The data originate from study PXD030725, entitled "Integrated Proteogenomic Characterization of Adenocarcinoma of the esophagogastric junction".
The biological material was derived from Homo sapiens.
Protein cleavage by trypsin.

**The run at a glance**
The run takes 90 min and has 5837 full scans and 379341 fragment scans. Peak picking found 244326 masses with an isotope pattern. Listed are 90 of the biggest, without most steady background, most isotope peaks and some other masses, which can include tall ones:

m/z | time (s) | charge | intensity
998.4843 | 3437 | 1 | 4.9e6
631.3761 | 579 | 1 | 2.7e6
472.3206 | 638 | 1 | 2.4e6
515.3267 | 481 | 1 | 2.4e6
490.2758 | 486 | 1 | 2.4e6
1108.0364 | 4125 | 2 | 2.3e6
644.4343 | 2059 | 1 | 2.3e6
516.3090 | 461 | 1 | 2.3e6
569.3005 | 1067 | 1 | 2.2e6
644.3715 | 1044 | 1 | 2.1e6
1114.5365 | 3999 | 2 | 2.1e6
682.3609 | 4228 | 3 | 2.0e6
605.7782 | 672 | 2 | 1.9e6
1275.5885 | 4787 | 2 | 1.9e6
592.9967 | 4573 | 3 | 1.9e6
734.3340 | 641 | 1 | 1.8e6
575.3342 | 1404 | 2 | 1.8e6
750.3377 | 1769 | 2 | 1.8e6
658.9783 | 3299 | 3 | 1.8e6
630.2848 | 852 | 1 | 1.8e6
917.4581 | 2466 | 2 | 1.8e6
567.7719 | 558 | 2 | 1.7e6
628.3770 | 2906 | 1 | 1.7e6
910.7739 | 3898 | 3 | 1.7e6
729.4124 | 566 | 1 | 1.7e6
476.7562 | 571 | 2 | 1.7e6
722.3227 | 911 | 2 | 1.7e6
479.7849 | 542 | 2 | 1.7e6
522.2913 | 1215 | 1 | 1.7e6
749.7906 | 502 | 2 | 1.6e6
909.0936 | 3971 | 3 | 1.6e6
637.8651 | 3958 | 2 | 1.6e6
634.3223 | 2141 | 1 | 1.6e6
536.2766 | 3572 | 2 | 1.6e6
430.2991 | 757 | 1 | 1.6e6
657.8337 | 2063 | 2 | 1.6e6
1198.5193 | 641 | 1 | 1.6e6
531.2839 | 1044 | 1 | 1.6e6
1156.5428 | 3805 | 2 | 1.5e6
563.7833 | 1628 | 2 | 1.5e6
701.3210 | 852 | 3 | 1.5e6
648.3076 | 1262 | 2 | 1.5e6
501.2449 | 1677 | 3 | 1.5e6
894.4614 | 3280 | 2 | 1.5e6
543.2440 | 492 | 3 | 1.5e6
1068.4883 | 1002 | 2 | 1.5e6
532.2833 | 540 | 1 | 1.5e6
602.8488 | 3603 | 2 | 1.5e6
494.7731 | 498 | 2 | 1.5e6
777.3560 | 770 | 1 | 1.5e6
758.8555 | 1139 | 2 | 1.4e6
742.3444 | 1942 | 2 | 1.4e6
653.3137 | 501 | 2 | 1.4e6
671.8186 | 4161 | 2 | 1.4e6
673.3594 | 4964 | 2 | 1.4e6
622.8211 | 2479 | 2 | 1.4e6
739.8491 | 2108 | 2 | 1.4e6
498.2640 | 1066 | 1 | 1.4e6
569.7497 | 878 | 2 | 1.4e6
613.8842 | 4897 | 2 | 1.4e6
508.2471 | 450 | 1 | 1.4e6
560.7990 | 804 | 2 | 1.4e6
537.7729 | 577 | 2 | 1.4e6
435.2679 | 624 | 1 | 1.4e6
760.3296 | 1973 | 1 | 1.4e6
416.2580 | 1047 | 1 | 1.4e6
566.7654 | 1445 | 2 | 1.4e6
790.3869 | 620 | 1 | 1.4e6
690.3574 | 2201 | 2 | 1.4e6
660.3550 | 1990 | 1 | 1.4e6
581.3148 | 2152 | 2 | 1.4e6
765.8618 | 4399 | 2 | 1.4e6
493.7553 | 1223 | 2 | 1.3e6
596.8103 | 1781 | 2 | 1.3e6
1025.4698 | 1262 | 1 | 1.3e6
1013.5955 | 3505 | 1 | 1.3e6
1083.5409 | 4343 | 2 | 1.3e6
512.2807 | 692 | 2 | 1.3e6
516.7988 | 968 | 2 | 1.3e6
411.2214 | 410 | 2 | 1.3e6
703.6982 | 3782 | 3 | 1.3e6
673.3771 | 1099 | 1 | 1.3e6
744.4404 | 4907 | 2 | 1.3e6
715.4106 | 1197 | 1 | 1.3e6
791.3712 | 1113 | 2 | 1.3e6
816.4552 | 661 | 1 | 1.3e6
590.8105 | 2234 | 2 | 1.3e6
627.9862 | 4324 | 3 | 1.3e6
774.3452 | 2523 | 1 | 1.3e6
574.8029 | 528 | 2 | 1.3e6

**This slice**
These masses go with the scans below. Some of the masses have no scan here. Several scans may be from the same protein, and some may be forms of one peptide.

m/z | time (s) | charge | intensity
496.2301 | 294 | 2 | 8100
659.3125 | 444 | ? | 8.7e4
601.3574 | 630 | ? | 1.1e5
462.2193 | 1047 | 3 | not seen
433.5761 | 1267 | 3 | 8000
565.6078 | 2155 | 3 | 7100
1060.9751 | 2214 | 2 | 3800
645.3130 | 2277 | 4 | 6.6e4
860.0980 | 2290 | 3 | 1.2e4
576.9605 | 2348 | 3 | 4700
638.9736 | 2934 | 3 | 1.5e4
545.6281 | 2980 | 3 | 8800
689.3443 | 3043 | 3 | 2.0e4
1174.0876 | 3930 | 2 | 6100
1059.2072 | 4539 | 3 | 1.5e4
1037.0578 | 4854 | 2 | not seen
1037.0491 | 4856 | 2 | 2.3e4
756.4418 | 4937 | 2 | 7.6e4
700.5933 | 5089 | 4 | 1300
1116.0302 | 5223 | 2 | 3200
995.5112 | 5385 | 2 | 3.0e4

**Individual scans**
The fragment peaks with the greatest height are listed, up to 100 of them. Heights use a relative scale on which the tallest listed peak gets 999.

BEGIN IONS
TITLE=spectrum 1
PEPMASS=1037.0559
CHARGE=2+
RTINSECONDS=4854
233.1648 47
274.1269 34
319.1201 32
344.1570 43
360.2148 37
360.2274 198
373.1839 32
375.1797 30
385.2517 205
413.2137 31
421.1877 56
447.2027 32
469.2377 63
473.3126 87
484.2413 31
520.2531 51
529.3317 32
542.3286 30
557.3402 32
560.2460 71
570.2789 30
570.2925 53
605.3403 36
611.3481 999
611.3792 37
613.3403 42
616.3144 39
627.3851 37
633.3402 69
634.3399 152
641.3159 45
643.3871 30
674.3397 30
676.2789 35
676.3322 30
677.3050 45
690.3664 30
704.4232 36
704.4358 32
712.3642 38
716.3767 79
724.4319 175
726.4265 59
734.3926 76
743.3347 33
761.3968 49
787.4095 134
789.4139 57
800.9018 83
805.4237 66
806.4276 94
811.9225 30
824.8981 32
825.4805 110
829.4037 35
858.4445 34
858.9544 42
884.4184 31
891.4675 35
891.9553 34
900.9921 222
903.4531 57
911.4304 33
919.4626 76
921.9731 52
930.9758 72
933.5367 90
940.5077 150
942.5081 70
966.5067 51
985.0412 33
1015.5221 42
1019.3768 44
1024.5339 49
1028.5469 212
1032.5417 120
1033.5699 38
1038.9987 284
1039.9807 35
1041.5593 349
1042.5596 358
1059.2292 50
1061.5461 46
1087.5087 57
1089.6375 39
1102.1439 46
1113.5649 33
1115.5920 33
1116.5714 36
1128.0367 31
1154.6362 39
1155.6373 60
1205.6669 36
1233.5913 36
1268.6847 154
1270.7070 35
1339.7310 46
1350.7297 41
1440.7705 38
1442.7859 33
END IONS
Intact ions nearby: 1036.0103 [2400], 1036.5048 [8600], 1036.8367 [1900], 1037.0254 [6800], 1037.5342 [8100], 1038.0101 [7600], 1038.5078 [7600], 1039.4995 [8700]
Annotated peaks: none made
Peptide call: not identified

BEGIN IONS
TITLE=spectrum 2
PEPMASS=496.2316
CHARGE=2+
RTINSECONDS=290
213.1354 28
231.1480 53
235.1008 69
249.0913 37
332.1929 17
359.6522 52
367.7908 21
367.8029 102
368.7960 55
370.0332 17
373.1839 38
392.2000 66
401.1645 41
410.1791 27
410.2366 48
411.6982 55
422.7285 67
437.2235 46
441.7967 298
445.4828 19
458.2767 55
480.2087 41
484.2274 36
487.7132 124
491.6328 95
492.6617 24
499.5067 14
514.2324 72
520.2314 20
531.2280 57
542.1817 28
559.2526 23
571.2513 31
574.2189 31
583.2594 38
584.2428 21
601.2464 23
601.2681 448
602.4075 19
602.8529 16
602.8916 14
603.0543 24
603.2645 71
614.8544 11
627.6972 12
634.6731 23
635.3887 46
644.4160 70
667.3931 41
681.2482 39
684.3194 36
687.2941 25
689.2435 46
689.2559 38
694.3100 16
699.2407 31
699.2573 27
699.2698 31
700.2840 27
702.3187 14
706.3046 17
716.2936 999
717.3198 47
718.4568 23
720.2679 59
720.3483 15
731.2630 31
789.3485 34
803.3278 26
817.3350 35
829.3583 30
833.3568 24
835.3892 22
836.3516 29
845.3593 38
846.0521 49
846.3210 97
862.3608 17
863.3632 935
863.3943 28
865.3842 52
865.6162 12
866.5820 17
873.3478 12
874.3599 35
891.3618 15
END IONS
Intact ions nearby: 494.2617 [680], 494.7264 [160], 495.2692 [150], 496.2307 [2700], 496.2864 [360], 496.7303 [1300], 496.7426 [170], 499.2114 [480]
Annotated peaks: y(4) 514.23 | y(5) +S 601.27 | y(6) +D 716.29 | y(7) +F 863.36 | b(6) 702.32 | y(3)-17 410.18 | y(5)-18 583.26 | y(5)-17 584.24 | y(6)-17 699.27 | y(7)-18 845.36 | b(3)-18 373.18 | precursor-17^2 487.71
Peptide call: KFDSSHDR
Estimated confidence: very high, 99%
From: Peptidyl-prolyl cis-trans isomerase FKBP5 (FKBP5, Q13451)

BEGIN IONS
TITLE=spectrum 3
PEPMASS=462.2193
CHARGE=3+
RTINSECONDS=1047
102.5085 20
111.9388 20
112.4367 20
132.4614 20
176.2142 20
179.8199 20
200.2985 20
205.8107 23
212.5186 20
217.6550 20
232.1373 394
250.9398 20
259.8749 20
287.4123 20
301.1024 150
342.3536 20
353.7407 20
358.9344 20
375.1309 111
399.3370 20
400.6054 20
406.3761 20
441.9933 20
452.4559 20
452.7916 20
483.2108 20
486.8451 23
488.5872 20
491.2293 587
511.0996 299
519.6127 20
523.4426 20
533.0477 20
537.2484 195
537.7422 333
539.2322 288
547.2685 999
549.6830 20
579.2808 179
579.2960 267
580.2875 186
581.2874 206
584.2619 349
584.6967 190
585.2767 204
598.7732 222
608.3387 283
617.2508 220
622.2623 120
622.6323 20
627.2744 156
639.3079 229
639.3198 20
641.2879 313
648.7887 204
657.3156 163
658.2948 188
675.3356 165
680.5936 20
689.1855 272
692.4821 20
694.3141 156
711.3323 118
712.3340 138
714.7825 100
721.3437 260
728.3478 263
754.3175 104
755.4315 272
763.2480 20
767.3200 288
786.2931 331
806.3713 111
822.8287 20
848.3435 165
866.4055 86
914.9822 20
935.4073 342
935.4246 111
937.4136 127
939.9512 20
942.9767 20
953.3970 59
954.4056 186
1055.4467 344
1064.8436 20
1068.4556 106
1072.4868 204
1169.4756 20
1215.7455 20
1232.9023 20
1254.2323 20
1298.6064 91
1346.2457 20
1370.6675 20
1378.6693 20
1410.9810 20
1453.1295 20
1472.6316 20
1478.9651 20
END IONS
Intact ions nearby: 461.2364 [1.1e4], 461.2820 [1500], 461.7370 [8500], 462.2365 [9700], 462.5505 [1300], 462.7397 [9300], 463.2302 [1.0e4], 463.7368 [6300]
Annotated peaks: y(5) 547.27 | y(6) +Q 675.34 | y(7) +M 806.37 | y(8) +E 935.41 | y(9) +H 1072.49 | y(11)^2 +QI 657.32 | b(5) 579.30 | b(8) +MQD 953.40 | y(6)-17 658.29 | y(9)-17 1055.45 | y(11)-17^2 648.79
Peptide call: AQIHEMQDLGDK
Estimated confidence: high, 95%
From: Lon protease homolog, mitochondrial (LONP1, P36776)

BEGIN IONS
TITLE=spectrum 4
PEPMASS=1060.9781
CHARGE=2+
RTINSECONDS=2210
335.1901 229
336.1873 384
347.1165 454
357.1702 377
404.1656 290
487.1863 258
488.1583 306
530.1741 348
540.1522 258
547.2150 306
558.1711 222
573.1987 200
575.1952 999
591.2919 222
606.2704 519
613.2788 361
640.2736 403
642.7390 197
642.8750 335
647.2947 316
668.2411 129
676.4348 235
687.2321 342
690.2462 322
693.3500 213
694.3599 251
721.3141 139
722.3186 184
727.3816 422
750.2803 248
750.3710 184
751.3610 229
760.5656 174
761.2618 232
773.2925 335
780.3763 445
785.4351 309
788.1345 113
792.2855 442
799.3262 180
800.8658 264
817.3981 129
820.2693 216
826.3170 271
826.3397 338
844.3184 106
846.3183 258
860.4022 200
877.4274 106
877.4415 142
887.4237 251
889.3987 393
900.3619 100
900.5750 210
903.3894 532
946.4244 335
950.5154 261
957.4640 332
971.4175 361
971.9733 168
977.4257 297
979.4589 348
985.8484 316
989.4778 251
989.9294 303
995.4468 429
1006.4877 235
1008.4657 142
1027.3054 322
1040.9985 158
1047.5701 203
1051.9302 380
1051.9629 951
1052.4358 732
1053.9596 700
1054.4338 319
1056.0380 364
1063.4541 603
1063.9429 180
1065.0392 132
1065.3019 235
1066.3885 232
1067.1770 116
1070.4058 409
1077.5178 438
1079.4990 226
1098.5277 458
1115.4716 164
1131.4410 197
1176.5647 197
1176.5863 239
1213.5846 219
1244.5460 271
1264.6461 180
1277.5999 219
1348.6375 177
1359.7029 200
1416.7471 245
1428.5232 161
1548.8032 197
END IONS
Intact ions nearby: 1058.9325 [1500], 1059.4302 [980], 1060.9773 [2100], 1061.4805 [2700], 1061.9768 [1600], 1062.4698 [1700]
Annotated peaks: y(3) +TSK 335.19 | y(8) 877.43 | y(9) +E 1006.49 | y(10) +A 1077.52 | y(11) +V 1176.56 | y(12) +T 1277.60 | y(13) +A 1348.64 | y(16)^2 +SPT 817.40 | y(18)^2 +EE 946.42 | b(4) 488.16 | b(5) +S 575.20 | b(7) +PT 773.29 | b(8) +A 844.32 | b(11) +TVA 1115.47 | b(12) +E 1244.55 | y(8)-17 860.40 | b(5)-17 558.17 | b(8)-18 826.32 | precursor-18^2 1051.96 | precursor-17^2 1052.44
Peptide call: N[+0.9840]NEESPTATVAEQGEDITSK
Estimated confidence: low, 50%
Not ruled out: NN[+0.9840]EESPTATVAEQGEDITSK - low, 50%
Positional isomers that this scan does not fully resolve.
From: Peptidyl-prolyl cis-trans isomerase FKBP5 (FKBP5, Q13451)

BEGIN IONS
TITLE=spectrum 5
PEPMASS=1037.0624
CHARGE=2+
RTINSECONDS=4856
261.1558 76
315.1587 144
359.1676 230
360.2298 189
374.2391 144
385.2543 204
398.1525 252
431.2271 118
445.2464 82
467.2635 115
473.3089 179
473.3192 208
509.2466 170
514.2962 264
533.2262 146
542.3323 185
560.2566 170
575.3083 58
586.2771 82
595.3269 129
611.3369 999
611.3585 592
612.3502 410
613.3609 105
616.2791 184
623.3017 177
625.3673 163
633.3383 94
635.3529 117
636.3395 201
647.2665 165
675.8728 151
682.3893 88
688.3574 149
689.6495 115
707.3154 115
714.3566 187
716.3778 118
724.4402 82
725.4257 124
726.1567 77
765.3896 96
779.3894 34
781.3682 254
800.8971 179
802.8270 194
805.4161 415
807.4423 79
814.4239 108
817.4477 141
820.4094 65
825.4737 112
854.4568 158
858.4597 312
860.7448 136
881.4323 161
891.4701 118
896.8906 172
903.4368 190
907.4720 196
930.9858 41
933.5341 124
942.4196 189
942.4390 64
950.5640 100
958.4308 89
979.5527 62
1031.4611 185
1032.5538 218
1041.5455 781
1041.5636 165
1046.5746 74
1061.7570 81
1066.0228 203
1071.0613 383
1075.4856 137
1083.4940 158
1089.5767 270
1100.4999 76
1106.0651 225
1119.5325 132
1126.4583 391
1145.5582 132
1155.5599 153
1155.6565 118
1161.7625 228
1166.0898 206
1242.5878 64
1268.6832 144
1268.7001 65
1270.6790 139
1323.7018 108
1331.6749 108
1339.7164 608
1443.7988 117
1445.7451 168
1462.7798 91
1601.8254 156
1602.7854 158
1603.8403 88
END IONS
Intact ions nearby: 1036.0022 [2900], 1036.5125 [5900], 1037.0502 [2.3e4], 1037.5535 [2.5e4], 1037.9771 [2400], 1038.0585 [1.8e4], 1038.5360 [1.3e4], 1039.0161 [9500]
Annotated peaks: none made
Peptide call: unassigned

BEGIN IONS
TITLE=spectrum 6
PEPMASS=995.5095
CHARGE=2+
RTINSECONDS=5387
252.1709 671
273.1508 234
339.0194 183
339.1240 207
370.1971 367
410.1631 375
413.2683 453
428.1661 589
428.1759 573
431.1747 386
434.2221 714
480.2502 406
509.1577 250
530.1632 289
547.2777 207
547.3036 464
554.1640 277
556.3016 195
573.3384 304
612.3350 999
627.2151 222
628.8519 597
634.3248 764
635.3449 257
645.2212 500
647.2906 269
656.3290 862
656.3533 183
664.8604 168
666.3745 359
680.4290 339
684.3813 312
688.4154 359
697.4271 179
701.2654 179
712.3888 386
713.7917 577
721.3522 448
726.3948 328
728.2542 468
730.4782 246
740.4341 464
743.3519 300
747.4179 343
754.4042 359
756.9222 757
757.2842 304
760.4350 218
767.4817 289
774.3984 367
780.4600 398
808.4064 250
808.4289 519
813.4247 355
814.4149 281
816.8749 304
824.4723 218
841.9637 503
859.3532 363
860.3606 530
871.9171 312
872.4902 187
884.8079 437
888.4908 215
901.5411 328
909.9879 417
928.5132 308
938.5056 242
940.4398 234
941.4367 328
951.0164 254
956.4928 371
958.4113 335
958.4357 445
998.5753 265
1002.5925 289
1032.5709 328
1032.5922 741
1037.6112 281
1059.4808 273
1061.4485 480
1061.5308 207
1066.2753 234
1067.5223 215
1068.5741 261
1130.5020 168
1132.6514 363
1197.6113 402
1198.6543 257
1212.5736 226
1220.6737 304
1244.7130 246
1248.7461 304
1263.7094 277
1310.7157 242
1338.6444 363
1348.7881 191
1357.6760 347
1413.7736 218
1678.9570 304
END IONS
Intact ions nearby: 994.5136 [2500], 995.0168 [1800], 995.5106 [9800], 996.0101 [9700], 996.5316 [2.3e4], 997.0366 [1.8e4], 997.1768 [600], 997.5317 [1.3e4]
Annotated peaks: y(4) 434.22 | y(5) +L 547.30 | y(6) +S 634.32 | y(7) +L 747.42 | y(10) +TAL 1032.59 | b(5) 428.18 | b(7) +GC[+57.0215] 645.22 | b(9) +TI 859.35 | b(10) +V 958.44 | b(11) +T 1059.48 | b(12) +A 1130.50 | y(16)-18^2 808.43 | b(4)-18 339.12 | b(5)-18 410.16 | b(7)-18 627.22 | b(8)-18 728.25
Peptide call: DGPSAGC[+57.0215]TIVTALLSLAMGR
Estimated confidence: very high, 99%
From: Lon protease homolog, mitochondrial (LONP1, P36776)

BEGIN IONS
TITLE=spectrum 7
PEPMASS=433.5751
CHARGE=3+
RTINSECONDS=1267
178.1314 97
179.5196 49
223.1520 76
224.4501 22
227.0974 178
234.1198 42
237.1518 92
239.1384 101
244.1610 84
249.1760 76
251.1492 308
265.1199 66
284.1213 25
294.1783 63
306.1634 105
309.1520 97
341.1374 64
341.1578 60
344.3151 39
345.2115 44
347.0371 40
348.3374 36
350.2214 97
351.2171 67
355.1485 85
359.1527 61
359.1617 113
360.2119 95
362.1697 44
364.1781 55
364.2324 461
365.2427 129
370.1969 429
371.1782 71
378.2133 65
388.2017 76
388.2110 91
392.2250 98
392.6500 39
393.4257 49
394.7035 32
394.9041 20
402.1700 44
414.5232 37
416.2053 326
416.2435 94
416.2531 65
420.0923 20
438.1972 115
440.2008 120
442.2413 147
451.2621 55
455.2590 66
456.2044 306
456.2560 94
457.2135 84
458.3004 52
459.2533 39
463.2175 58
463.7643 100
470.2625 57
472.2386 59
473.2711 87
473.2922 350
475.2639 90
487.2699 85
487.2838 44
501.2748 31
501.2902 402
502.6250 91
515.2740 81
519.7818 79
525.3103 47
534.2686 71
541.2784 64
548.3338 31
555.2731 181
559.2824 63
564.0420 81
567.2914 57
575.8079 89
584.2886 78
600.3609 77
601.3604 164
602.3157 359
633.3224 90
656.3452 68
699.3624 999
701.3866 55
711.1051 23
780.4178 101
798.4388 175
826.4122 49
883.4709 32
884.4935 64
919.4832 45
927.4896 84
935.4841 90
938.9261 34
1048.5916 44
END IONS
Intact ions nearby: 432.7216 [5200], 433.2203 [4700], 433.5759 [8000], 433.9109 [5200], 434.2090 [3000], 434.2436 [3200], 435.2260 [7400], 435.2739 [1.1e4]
Annotated peaks: y(2) +PK 244.16 | y(3) +T 345.21 | y(4) +A 416.25 | y(5) +G 473.27 | y(6) +E 602.32 | y(7) +P 699.36 | y(8) +V 798.44 | y(9) +H 935.48 | y(10) +L 1048.59 | b(2) +IH 251.15 | b(3) +L 364.23 | b(4) +H 501.29 | b(5) +V 600.36 | b(8) +PEG 883.47 | b(8)^2 442.24 | y(5)-18 455.26 | y(8)-18 780.42 | y(9)-18^2 459.25 | a(2) 223.15 | int PEG 284.12 | int EGAT 359.15 | int PEGAT 456.20
Peptide call: IHLHVPEGATPK
Estimated confidence: very high, 99%
From: Lon protease homolog, mitochondrial (LONP1, P36776)

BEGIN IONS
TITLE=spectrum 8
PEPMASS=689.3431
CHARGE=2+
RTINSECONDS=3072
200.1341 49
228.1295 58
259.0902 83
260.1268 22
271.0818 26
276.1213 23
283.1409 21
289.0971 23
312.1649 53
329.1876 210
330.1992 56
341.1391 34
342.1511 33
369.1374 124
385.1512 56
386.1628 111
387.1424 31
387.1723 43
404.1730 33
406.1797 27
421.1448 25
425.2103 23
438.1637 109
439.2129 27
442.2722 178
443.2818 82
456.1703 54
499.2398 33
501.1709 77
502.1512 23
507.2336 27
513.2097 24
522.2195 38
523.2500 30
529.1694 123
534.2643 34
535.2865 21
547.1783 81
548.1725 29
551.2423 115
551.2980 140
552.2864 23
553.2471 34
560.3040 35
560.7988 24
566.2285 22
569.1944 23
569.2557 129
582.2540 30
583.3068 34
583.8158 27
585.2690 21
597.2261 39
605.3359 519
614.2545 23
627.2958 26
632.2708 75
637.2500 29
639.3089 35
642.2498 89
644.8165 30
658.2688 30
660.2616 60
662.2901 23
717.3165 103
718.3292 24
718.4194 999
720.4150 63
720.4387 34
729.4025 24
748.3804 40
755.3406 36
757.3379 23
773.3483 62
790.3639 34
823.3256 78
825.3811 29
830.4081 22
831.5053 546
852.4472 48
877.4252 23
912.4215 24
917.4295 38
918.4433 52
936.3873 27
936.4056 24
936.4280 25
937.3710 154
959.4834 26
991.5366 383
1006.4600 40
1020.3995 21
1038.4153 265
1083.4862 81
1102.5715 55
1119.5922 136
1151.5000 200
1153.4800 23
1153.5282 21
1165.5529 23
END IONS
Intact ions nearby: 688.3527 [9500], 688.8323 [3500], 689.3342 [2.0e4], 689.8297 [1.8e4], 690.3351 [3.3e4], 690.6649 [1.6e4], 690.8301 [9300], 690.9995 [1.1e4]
Annotated peaks: y(3) +GPR 329.19 | y(4) +L 442.27 | y(5) +Y 605.34 | y(6) +L 718.42 | y(7) +I 831.51 | y(8) +C[+57.0215] 991.54 | y(9) +Q 1119.59 | y(9)^2 560.30 | b(2) +EE 259.09 | b(3) +Q 387.14 | b(4) +C[+57.0215] 547.18 | b(5) +I 660.26 | b(6) +L 773.35 | b(7) +Y 936.41 | y(3)-17 312.16 | y(9)-17 1102.57 | b(3)-18 369.14 | b(4)-18 529.17 | b(5)-18 642.25 | b(6)-18 755.34 | a(5) 632.27 | int QC[+57.0215] 289.10
Peptide call: EEQC[+57.0215]ILYLGPR
Estimated confidence: very high, 99%
From: Peptidyl-prolyl cis-trans isomerase FKBP5 (FKBP5, Q13451)

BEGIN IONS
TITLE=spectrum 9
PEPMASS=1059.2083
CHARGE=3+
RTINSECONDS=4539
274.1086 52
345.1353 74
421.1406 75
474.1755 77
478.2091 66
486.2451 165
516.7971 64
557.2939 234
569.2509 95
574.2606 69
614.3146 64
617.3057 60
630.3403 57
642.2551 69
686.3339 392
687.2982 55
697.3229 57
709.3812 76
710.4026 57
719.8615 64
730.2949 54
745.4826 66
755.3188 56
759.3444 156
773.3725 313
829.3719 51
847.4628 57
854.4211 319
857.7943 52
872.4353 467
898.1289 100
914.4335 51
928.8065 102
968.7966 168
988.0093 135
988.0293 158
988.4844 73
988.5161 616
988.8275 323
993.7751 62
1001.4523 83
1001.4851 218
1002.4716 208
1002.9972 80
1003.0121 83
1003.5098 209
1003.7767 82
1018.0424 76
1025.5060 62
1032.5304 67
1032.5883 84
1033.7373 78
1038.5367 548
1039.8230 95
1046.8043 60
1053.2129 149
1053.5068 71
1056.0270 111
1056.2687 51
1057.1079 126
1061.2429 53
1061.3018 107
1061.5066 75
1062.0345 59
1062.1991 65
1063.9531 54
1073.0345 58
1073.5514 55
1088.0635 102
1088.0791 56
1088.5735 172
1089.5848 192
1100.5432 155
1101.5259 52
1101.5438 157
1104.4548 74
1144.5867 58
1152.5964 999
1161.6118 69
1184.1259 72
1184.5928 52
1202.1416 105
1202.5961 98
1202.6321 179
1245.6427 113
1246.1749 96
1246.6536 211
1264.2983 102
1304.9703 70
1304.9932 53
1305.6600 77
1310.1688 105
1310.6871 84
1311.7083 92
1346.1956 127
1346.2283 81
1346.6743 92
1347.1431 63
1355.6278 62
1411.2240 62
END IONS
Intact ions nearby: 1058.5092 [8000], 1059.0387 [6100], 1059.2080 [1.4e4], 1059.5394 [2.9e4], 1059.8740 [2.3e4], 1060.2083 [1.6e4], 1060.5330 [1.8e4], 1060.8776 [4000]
Annotated peaks: y(7) 847.46 | y(9) +GK 1032.59 | y(9)^2 516.80 | y(17)^2 988.01 | y(18)^2 +T 1038.54 | y(19)^2 +V 1088.08 | y(20)^2 +E 1152.60 | y(21)^2 +V 1202.14 | y(22)^2 +S 1245.64 | y(23)^2 +E 1310.17 | b(6) 557.29 | b(7) +E 686.33 | b(8) +S 773.37 | b(9) +V 872.44 | b(10) +E 1001.49 | b(11) +V 1100.54 | b(9)-18 854.42 | precursor-18^3 1053.21 | b(11) M+1 1101.54
Peptide call: IVSGEAESVEVTPENLQDFVGKPVFTVER
Estimated confidence: high, 90%
From: Lon protease homolog, mitochondrial (LONP1, P36776)

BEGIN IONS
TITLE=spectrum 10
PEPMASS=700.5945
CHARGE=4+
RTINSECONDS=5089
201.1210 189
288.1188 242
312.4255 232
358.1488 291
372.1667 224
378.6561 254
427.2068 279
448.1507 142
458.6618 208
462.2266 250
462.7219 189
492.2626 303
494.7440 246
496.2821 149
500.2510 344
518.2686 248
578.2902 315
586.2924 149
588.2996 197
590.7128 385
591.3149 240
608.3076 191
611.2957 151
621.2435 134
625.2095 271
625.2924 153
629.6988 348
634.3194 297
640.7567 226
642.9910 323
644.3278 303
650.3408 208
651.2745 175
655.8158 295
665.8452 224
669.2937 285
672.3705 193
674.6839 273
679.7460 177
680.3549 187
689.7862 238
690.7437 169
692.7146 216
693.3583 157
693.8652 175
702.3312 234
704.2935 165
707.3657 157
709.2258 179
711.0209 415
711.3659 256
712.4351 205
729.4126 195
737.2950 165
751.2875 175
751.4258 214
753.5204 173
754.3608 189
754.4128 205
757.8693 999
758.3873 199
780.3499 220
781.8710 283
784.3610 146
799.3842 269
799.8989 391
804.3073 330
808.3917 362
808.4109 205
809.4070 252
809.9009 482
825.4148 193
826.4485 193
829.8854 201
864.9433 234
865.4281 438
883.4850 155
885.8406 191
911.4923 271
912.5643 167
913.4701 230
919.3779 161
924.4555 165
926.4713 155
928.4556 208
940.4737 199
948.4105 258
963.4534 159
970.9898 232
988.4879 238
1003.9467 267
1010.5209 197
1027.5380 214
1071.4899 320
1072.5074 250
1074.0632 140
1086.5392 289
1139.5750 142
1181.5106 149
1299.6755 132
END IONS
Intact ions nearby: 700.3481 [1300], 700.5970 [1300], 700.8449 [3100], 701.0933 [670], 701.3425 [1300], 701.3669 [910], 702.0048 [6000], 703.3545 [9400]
Annotated peaks: y(8) 1086.54 | y(9)^2 +E 608.31 | y(11)^2 +GL 693.36 | y(12)^2 +E 757.87 | y(13)^2 +T 808.39 | y(14)^2 +I 864.94 | b(5) 669.29 | b(7)^2 +LA 427.21 | b(8) +A 924.46 | b(8)^2 462.72 | y(13)-18^2 799.38 | y(13)-17^2 799.90 | b(5)-18 651.27 | b(11)-18^2 634.32 | y(11)^2 M+1 693.87
Peptide call: KDFYDLAAFITEGLEVHFVEHYR
Estimated confidence: high, 90%
From: Lon protease homolog, mitochondrial (LONP1, P36776)

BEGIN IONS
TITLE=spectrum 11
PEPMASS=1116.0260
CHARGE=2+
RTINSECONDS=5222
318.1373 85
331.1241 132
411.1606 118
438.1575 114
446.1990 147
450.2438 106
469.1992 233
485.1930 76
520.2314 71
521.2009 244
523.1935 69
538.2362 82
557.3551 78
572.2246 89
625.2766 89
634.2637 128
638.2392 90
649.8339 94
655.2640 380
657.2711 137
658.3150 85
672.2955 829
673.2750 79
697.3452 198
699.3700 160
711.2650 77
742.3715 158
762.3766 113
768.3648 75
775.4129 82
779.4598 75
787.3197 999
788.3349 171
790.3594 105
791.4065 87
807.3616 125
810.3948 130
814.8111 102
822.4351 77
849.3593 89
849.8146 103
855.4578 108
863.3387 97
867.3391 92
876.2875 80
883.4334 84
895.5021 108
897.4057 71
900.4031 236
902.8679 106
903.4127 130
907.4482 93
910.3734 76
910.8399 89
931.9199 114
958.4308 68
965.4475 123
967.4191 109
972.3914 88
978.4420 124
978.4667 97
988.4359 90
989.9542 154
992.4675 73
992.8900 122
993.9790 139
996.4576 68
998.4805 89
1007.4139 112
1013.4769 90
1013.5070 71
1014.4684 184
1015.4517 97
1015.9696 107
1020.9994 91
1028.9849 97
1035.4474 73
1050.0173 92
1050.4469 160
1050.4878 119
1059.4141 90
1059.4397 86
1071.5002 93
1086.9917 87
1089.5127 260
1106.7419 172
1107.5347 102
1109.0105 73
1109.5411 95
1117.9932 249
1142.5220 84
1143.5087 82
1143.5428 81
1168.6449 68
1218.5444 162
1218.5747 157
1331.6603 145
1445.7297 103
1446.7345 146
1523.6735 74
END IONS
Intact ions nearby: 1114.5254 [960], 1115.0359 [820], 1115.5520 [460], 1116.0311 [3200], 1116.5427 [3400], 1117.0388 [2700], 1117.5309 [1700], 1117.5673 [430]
Annotated peaks: y(3) +NAN 318.14 | y(4) +Q 446.20 | y(6) +PE 672.30 | y(7) +D 787.32 | y(8) +L 900.40 | y(9) +L 1013.48 | y(10) +E 1142.52 | b(5) 521.20 | b(9) 863.34 | b(11) +LL 1089.51 | b(12) +E 1218.57 | b(13) +L 1331.66 | y(6)-17 655.26 | y(9)-17 996.46 | b(10)-18 958.43 | b(11)-18 1071.50 | precursor-17^2 1107.53 | int PEQN 469.20
Peptide call: GYQGDPSSALLELLDPEQNAN
Estimated confidence: high, 90%
From: Lon protease homolog, mitochondrial (LONP1, P36776)

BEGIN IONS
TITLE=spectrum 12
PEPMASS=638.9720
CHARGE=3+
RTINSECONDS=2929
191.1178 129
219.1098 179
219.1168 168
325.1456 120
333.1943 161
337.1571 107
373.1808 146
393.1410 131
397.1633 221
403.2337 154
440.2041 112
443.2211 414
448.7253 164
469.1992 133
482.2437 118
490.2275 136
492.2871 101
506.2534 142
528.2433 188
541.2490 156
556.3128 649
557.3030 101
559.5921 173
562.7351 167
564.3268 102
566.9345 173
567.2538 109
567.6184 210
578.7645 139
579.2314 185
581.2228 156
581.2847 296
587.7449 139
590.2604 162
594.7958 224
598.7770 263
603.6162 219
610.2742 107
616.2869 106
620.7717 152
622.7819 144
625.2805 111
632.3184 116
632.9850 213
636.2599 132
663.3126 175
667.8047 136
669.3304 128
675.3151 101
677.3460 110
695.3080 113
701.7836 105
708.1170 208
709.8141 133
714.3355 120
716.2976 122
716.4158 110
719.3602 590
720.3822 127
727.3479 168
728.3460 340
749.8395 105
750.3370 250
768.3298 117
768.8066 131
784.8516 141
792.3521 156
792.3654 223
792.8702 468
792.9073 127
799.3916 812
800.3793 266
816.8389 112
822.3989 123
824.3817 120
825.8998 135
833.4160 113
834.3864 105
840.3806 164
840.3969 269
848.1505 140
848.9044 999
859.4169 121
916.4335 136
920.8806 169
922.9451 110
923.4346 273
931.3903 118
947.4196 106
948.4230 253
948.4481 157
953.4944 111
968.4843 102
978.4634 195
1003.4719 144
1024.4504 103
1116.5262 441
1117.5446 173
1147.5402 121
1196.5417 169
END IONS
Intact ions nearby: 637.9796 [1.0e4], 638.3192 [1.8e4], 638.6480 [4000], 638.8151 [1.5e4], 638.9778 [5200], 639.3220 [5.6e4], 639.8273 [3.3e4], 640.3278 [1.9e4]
Annotated peaks: y(4) 443.22 | y(5) +L 556.31 | y(6) +Y 719.36 | y(7) +D 834.39 | y(8) +N 948.45 | y(10) +PA 1116.53 | y(14)^2 792.37 | y(15)^2 +L 848.90 | b(2) +AF 219.11 | b(6) 728.35 | b(7) +A 799.39 | b(8)^2 +P 448.73 | b(11) +AND 1196.54 | b(11)^2 598.78 | y(15)-17^2 840.40 | b(8)-17^2 440.20 | b(11)-17^2 590.26 | a(2) 191.12 | precursor-18^3 632.99 | int QHA 337.16 | int NDY 393.14 | int MQH 397.16
Peptide call: AFLMQHAPANDYLVTSH
Estimated confidence: very high, 99%
From: Lon protease homolog, mitochondrial (LONP1, P36776)

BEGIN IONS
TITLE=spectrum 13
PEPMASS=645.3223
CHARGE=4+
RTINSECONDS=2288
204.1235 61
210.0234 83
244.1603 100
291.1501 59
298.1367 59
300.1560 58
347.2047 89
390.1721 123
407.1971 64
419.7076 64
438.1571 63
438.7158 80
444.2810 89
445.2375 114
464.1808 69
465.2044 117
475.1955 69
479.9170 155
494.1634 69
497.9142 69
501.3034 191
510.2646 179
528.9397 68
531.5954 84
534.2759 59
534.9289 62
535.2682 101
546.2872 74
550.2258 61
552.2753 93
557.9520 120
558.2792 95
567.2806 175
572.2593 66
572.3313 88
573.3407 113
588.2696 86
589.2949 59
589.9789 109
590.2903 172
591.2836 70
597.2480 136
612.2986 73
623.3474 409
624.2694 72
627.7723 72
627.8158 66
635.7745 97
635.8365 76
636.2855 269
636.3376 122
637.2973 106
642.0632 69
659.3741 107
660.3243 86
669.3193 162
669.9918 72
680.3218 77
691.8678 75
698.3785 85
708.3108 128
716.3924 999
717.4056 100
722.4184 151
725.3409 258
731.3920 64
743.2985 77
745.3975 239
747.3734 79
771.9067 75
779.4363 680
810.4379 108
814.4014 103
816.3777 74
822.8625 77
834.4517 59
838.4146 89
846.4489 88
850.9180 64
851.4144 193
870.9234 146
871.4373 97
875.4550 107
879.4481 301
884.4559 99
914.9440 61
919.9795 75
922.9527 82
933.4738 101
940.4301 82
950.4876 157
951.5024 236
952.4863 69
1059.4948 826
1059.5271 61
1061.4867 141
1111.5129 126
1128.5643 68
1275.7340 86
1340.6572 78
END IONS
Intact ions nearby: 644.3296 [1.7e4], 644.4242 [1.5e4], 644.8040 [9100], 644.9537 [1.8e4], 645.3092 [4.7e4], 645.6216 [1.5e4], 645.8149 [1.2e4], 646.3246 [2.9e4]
Annotated peaks: y(2) +PK 244.16 | y(4) +SL 444.28 | y(5) +G 501.30 | y(6) +A 572.33 | y(7) +S 659.37 | y(8) +G 716.39 | y(9) +Y 879.45 | y(10) +A 950.49 | y(15)^2 814.40 | y(16)^2 +L 870.92 | b(5) 588.27 | b(6) +H 725.34 | b(7) +L 838.41 | b(7)^2 419.71 | b(8) +L 951.50 | b(14)^3 567.28 | b(20)^2 1111.51 | y(8)-18 698.38 | y(10)-17 933.47 | b(3)-17 298.14 | b(6)-17 708.31 | b(11)-17^2 660.32 | b(15)-18^2 922.95 | b(19)-17^2 1059.49 | int GEI 300.16
Peptide call: KGEIC[+57.0215]HLLC[+57.0215]KPEYAYGSAGSLPK
Estimated confidence: very high, 99%
From: Peptidyl-prolyl cis-trans isomerase FKBP5 (FKBP5, Q13451)

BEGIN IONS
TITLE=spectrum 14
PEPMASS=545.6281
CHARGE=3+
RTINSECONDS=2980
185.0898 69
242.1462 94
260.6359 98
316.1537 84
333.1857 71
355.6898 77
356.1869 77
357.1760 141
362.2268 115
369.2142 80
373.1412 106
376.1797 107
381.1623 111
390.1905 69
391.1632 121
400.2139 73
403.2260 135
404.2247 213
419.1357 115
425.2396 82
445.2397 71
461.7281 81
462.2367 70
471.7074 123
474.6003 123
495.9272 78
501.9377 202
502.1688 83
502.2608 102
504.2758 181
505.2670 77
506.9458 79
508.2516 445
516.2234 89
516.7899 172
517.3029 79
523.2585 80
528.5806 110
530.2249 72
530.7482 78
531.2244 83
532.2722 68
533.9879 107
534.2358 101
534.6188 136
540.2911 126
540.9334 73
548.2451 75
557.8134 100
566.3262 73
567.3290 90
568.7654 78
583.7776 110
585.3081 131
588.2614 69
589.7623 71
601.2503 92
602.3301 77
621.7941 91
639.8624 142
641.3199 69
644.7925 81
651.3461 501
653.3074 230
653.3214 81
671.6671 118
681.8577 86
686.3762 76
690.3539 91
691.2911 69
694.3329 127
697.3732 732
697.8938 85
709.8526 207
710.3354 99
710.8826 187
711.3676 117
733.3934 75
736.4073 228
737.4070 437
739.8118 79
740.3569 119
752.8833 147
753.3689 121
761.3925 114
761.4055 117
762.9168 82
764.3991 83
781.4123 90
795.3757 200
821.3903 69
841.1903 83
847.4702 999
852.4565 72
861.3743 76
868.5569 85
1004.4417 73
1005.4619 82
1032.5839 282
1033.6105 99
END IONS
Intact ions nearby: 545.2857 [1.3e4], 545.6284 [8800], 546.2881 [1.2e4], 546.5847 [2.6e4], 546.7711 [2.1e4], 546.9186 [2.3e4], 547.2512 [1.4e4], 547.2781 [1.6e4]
Compared with scan 9, the neutral mass is about 1540.74 Da lighter. Shared peaks include scan 9's y(7), y(9) and y(9)^2.
Annotated peaks: y(3) +VER 403.23 | y(4) +T 504.28 | y(5) +F 651.35 | y(7) +PV 847.47 | y(9) +GK 1032.58 | y(9)^2 516.79 | y(10)^2 +V 566.33 | y(11)^2 +F 639.86 | y(12)^2 +D 697.37 | y(13)^2 +Q 761.41 | b(2) +LQ 242.15 | b(3) +D 357.18 | y(6)-17 733.39 | y(10)-17^2 557.81 | y(13)-17^2 752.88 | b(5)-18 585.31 | int QDF 391.16 | int PVFT 445.24
Peptide call: LQDFVGKPVFTVER
Estimated confidence: very high, 99%
From: Lon protease homolog, mitochondrial (LONP1, P36776)

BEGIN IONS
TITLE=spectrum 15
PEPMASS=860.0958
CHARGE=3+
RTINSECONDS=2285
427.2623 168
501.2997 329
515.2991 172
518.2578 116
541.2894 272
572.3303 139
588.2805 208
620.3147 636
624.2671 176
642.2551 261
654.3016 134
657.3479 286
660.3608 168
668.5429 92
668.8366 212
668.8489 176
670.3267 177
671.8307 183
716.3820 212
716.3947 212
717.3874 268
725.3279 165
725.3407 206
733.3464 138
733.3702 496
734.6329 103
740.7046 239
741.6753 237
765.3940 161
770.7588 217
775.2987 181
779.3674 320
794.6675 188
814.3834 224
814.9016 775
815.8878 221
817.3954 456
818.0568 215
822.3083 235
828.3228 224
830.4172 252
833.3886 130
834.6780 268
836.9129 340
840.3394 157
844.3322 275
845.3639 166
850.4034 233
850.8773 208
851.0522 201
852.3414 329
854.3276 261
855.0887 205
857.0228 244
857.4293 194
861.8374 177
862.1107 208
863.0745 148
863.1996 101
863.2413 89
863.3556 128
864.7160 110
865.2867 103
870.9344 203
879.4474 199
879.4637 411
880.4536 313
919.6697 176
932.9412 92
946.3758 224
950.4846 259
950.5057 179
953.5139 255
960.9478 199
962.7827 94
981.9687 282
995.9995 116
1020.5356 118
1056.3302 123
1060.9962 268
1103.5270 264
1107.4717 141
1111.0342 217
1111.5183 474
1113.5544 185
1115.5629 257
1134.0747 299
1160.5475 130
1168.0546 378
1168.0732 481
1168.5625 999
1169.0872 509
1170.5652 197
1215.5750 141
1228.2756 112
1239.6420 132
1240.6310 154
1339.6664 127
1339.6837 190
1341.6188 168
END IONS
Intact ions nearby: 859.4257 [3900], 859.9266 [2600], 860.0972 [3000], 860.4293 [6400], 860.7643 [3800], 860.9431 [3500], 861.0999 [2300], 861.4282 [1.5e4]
The same neutral mass as scan 13, at another charge and at about the same time. Shared peaks include that scan's b(6), y(5), y(6), y(8), y(9), y(10), y(15)^2 and y(16)^2.
Annotated peaks: y(5) 501.30 | y(6) +A 572.33 | y(8) +GS 716.39 | y(9) +Y 879.46 | y(10) +A 950.48 | y(11) +Y 1113.55 | y(13) +PE 1339.67 | y(13)^2 670.33 | y(15)^2 +C[+57.0215]K 814.38 | y(16)^2 +L 870.93 | y(18)^2 +HL 996.00 | y(22)^3 817.40 | b(5) 588.28 | b(6) +H 725.34 | b(9) +LLC[+57.0215] 1111.52 | b(10) +K 1239.64 | b(10)^2 620.31 | b(11)^2 +P 668.85 | b(12)^2 +E 733.37 | b(13)^2 +Y 814.90 | b(14)^2 +A 850.40 | b(21)^2 1168.07 | y(4)-17 427.26 | int LLC[+57.0215]K 515.30 | int KPEY 518.26 | int PEYAY 624.27
Peptide call: KGEIC[+57.0215]HLLC[+57.0215]KPEYAYGSAGSLPK
Estimated confidence: very high, 99%
From: Peptidyl-prolyl cis-trans isomerase FKBP5 (FKBP5, Q13451)

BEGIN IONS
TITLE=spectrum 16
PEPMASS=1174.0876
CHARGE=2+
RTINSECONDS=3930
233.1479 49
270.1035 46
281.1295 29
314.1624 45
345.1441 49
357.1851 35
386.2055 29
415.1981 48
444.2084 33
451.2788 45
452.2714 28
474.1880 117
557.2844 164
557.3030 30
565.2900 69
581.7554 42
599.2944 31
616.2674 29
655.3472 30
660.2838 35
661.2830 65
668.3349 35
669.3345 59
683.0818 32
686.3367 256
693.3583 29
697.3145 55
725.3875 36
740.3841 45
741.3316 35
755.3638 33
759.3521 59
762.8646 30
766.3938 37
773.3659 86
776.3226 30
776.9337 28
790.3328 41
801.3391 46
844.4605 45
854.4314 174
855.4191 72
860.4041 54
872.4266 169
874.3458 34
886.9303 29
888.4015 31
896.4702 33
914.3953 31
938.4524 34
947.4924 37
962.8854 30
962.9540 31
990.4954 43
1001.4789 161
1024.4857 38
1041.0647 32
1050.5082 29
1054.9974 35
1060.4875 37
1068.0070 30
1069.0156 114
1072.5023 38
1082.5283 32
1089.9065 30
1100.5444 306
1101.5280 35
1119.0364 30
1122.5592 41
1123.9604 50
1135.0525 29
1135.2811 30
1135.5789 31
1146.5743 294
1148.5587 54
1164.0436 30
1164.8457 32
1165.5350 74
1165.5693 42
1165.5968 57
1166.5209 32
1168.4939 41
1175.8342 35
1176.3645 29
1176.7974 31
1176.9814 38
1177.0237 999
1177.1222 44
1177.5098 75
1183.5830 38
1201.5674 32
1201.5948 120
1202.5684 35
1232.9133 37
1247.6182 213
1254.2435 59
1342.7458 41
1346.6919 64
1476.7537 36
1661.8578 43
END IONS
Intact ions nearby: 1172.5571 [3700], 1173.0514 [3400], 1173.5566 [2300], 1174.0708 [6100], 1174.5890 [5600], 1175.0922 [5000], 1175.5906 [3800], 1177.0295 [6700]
Against scan 9, this peptide measures about 828.44 Da lighter. Recurring here: that scan's b(6), b(7), b(8), b(9), b(10) and b(11).
Annotated peaks: y(5) 565.29 | y(6) +Q 693.36 | y(10) 1146.57 | y(11) +T 1247.62 | y(12) +V 1346.69 | y(15) +SVE 1661.86 | y(19)^2 1024.49 | y(20)^2 +S 1068.01 | b(6) 557.28 | b(7) +E 686.34 | b(8) +S 773.37 | b(9) +V 872.43 | b(10) +E 1001.48 | b(11) +V 1100.54 | b(12) +T 1201.59 | y(16)-18^2 886.93 | b(7)-18 668.33 | b(8)-18 755.36 | b(9)-18 854.43 | b(11)-18 1082.53 | b(12)-18 1183.58 | precursor-17^2 1165.57 | int PENLQD 697.31
Peptide call: IVSGEAESVEVTPENLQDFVGK
Estimated confidence: very high, 99%
From: Lon protease homolog, mitochondrial (LONP1, P36776)

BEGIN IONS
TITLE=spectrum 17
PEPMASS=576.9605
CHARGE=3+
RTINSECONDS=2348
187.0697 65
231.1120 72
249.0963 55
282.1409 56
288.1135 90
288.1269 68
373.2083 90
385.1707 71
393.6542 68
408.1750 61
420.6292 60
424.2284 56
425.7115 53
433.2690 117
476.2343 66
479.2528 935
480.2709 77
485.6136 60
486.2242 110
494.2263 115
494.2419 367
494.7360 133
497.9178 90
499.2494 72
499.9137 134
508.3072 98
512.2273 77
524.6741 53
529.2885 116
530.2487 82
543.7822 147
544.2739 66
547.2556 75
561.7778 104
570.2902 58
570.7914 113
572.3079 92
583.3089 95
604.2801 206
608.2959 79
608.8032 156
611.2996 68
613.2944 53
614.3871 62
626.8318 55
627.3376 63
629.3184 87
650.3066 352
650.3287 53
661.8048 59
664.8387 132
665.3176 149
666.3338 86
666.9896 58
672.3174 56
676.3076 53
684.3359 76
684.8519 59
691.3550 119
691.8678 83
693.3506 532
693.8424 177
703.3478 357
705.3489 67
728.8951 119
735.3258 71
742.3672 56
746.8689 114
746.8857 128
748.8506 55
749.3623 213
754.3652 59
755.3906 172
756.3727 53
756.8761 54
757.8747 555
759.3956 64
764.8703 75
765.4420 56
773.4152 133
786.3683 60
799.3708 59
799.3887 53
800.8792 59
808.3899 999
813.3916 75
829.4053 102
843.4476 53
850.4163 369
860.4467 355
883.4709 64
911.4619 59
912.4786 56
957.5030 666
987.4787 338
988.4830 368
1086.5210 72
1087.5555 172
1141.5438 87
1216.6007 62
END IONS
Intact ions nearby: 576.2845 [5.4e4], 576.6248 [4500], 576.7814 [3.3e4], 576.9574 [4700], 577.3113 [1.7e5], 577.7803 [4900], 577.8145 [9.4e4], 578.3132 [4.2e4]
Against scan 10, the neutral mass is about 1070.49 Da lighter. Shared peaks include scan 10's y(9)^2, y(11)^2, y(12)^2 and y(13)^2.
Annotated peaks: y(4) 604.28 | y(5) +V 703.35 | y(6) +F 850.42 | y(6)^2 425.71 | y(7) +H 987.48 | y(7)^2 494.24 | y(8)^2 +V 543.78 | y(9)^2 +E 608.30 | y(10)^2 +L 664.84 | y(11)^2 +G 693.35 | y(12)^2 +E 757.87 | y(13)^2 +T 808.39 | y(11)-18^2 684.34 | y(12)-17^2 749.36 | y(13)-18^2 799.39 | y(7) M+1 988.48
Peptide call: ITEGLEVHFVEHYR
Estimated confidence: very high, 99%
From: Lon protease homolog, mitochondrial (LONP1, P36776)

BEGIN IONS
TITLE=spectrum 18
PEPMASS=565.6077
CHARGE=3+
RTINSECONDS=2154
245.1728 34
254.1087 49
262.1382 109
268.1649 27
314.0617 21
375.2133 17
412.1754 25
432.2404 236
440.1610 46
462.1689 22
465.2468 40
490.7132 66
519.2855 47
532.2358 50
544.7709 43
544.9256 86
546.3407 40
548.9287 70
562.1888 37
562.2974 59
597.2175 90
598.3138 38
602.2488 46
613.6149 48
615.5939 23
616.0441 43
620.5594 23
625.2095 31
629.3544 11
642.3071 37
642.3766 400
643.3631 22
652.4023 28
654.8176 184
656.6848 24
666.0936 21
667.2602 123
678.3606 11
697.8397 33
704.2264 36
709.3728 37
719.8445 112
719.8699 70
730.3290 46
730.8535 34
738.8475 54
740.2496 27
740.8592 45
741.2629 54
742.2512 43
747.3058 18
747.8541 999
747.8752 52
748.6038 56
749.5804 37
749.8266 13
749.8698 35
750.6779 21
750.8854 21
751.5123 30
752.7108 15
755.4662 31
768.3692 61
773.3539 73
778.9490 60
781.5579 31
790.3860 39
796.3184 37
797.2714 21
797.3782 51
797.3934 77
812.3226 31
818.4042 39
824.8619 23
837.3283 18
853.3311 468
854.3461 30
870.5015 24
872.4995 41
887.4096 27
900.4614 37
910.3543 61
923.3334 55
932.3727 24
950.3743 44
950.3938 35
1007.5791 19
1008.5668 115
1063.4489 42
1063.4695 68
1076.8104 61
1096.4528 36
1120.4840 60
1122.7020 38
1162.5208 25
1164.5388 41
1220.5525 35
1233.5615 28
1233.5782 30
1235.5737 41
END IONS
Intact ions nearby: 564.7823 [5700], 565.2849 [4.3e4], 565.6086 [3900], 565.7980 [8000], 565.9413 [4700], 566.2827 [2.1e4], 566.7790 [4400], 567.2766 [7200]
Annotated peaks: y(2) +DK 262.14 | y(4) +GI 432.24 | y(6) +PI 642.38 | y(7) +I 755.47 | y(8) +D 870.50 | y(12)^2 654.82 | y(14)^2 +GE 747.85 | y(15)^2 +V 797.39 | y(14)-18^2 738.85 | int PIG 268.16
Peptide call: TVGEGEDHDIPIGIDK
Estimated confidence: very high, 99%
From: Peptidyl-prolyl cis-trans isomerase FKBP5 (FKBP5, Q13451)

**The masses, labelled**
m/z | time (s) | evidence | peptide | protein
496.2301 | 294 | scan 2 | KFDSSHDR | FKBP5
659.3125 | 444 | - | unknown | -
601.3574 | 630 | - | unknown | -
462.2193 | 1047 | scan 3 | AQIHEMQDLGDK | LONP1
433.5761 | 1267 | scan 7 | IHLHVPEGATPK | LONP1
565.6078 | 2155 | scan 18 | TVGEGEDHDIPIGIDK | FKBP5
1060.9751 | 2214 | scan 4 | N[+0.9840]NEESPTATVAEQGEDITSK (site uncertain) | FKBP5
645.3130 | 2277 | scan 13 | KGEIC[+57.0215]HLLC[+57.0215]KPEYAYGSAGSLPK | FKBP5
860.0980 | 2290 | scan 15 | KGEIC[+57.0215]HLLC[+57.0215]KPEYAYGSAGSLPK | FKBP5
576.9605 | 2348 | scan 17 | ITEGLEVHFVEHYR | LONP1
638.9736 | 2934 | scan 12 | AFLMQHAPANDYLVTSH | LONP1
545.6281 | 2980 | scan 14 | LQDFVGKPVFTVER | LONP1
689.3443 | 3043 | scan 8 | EEQC[+57.0215]ILYLGPR | FKBP5
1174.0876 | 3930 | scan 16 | IVSGEAESVEVTPENLQDFVGK | LONP1
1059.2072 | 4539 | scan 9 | IVSGEAESVEVTPENLQDFVGKPVFTVER | LONP1
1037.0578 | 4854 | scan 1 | unknown | -
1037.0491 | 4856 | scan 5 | unknown | -
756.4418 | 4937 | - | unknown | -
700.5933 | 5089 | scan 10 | KDFYDLAAFITEGLEVHFVEHYR | LONP1
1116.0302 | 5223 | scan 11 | GYQGDPSSALLELLDPEQNAN | LONP1
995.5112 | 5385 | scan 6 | DGPSAGC[+57.0215]TIVTALLSLAMGR | LONP1

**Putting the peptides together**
- Scans 2, 4, 8, 13, 15 and 18: 5 peptides of Peptidyl-prolyl cis-trans isomerase FKBP5 (FKBP5, Q13451). These scans cover residues 9-28, 66-73, 99-121, 189-204 and 212-222 of its 457 residues.
- Scans 3, 6, 7, 9, 10, 11, 12, 14, 16 and 17: 10 peptides of Lon protease homolog, mitochondrial (LONP1, P36776). These scans cover residues 192-203, 598-618, 727-755, 823-871 and 918-940 of its 959 residues.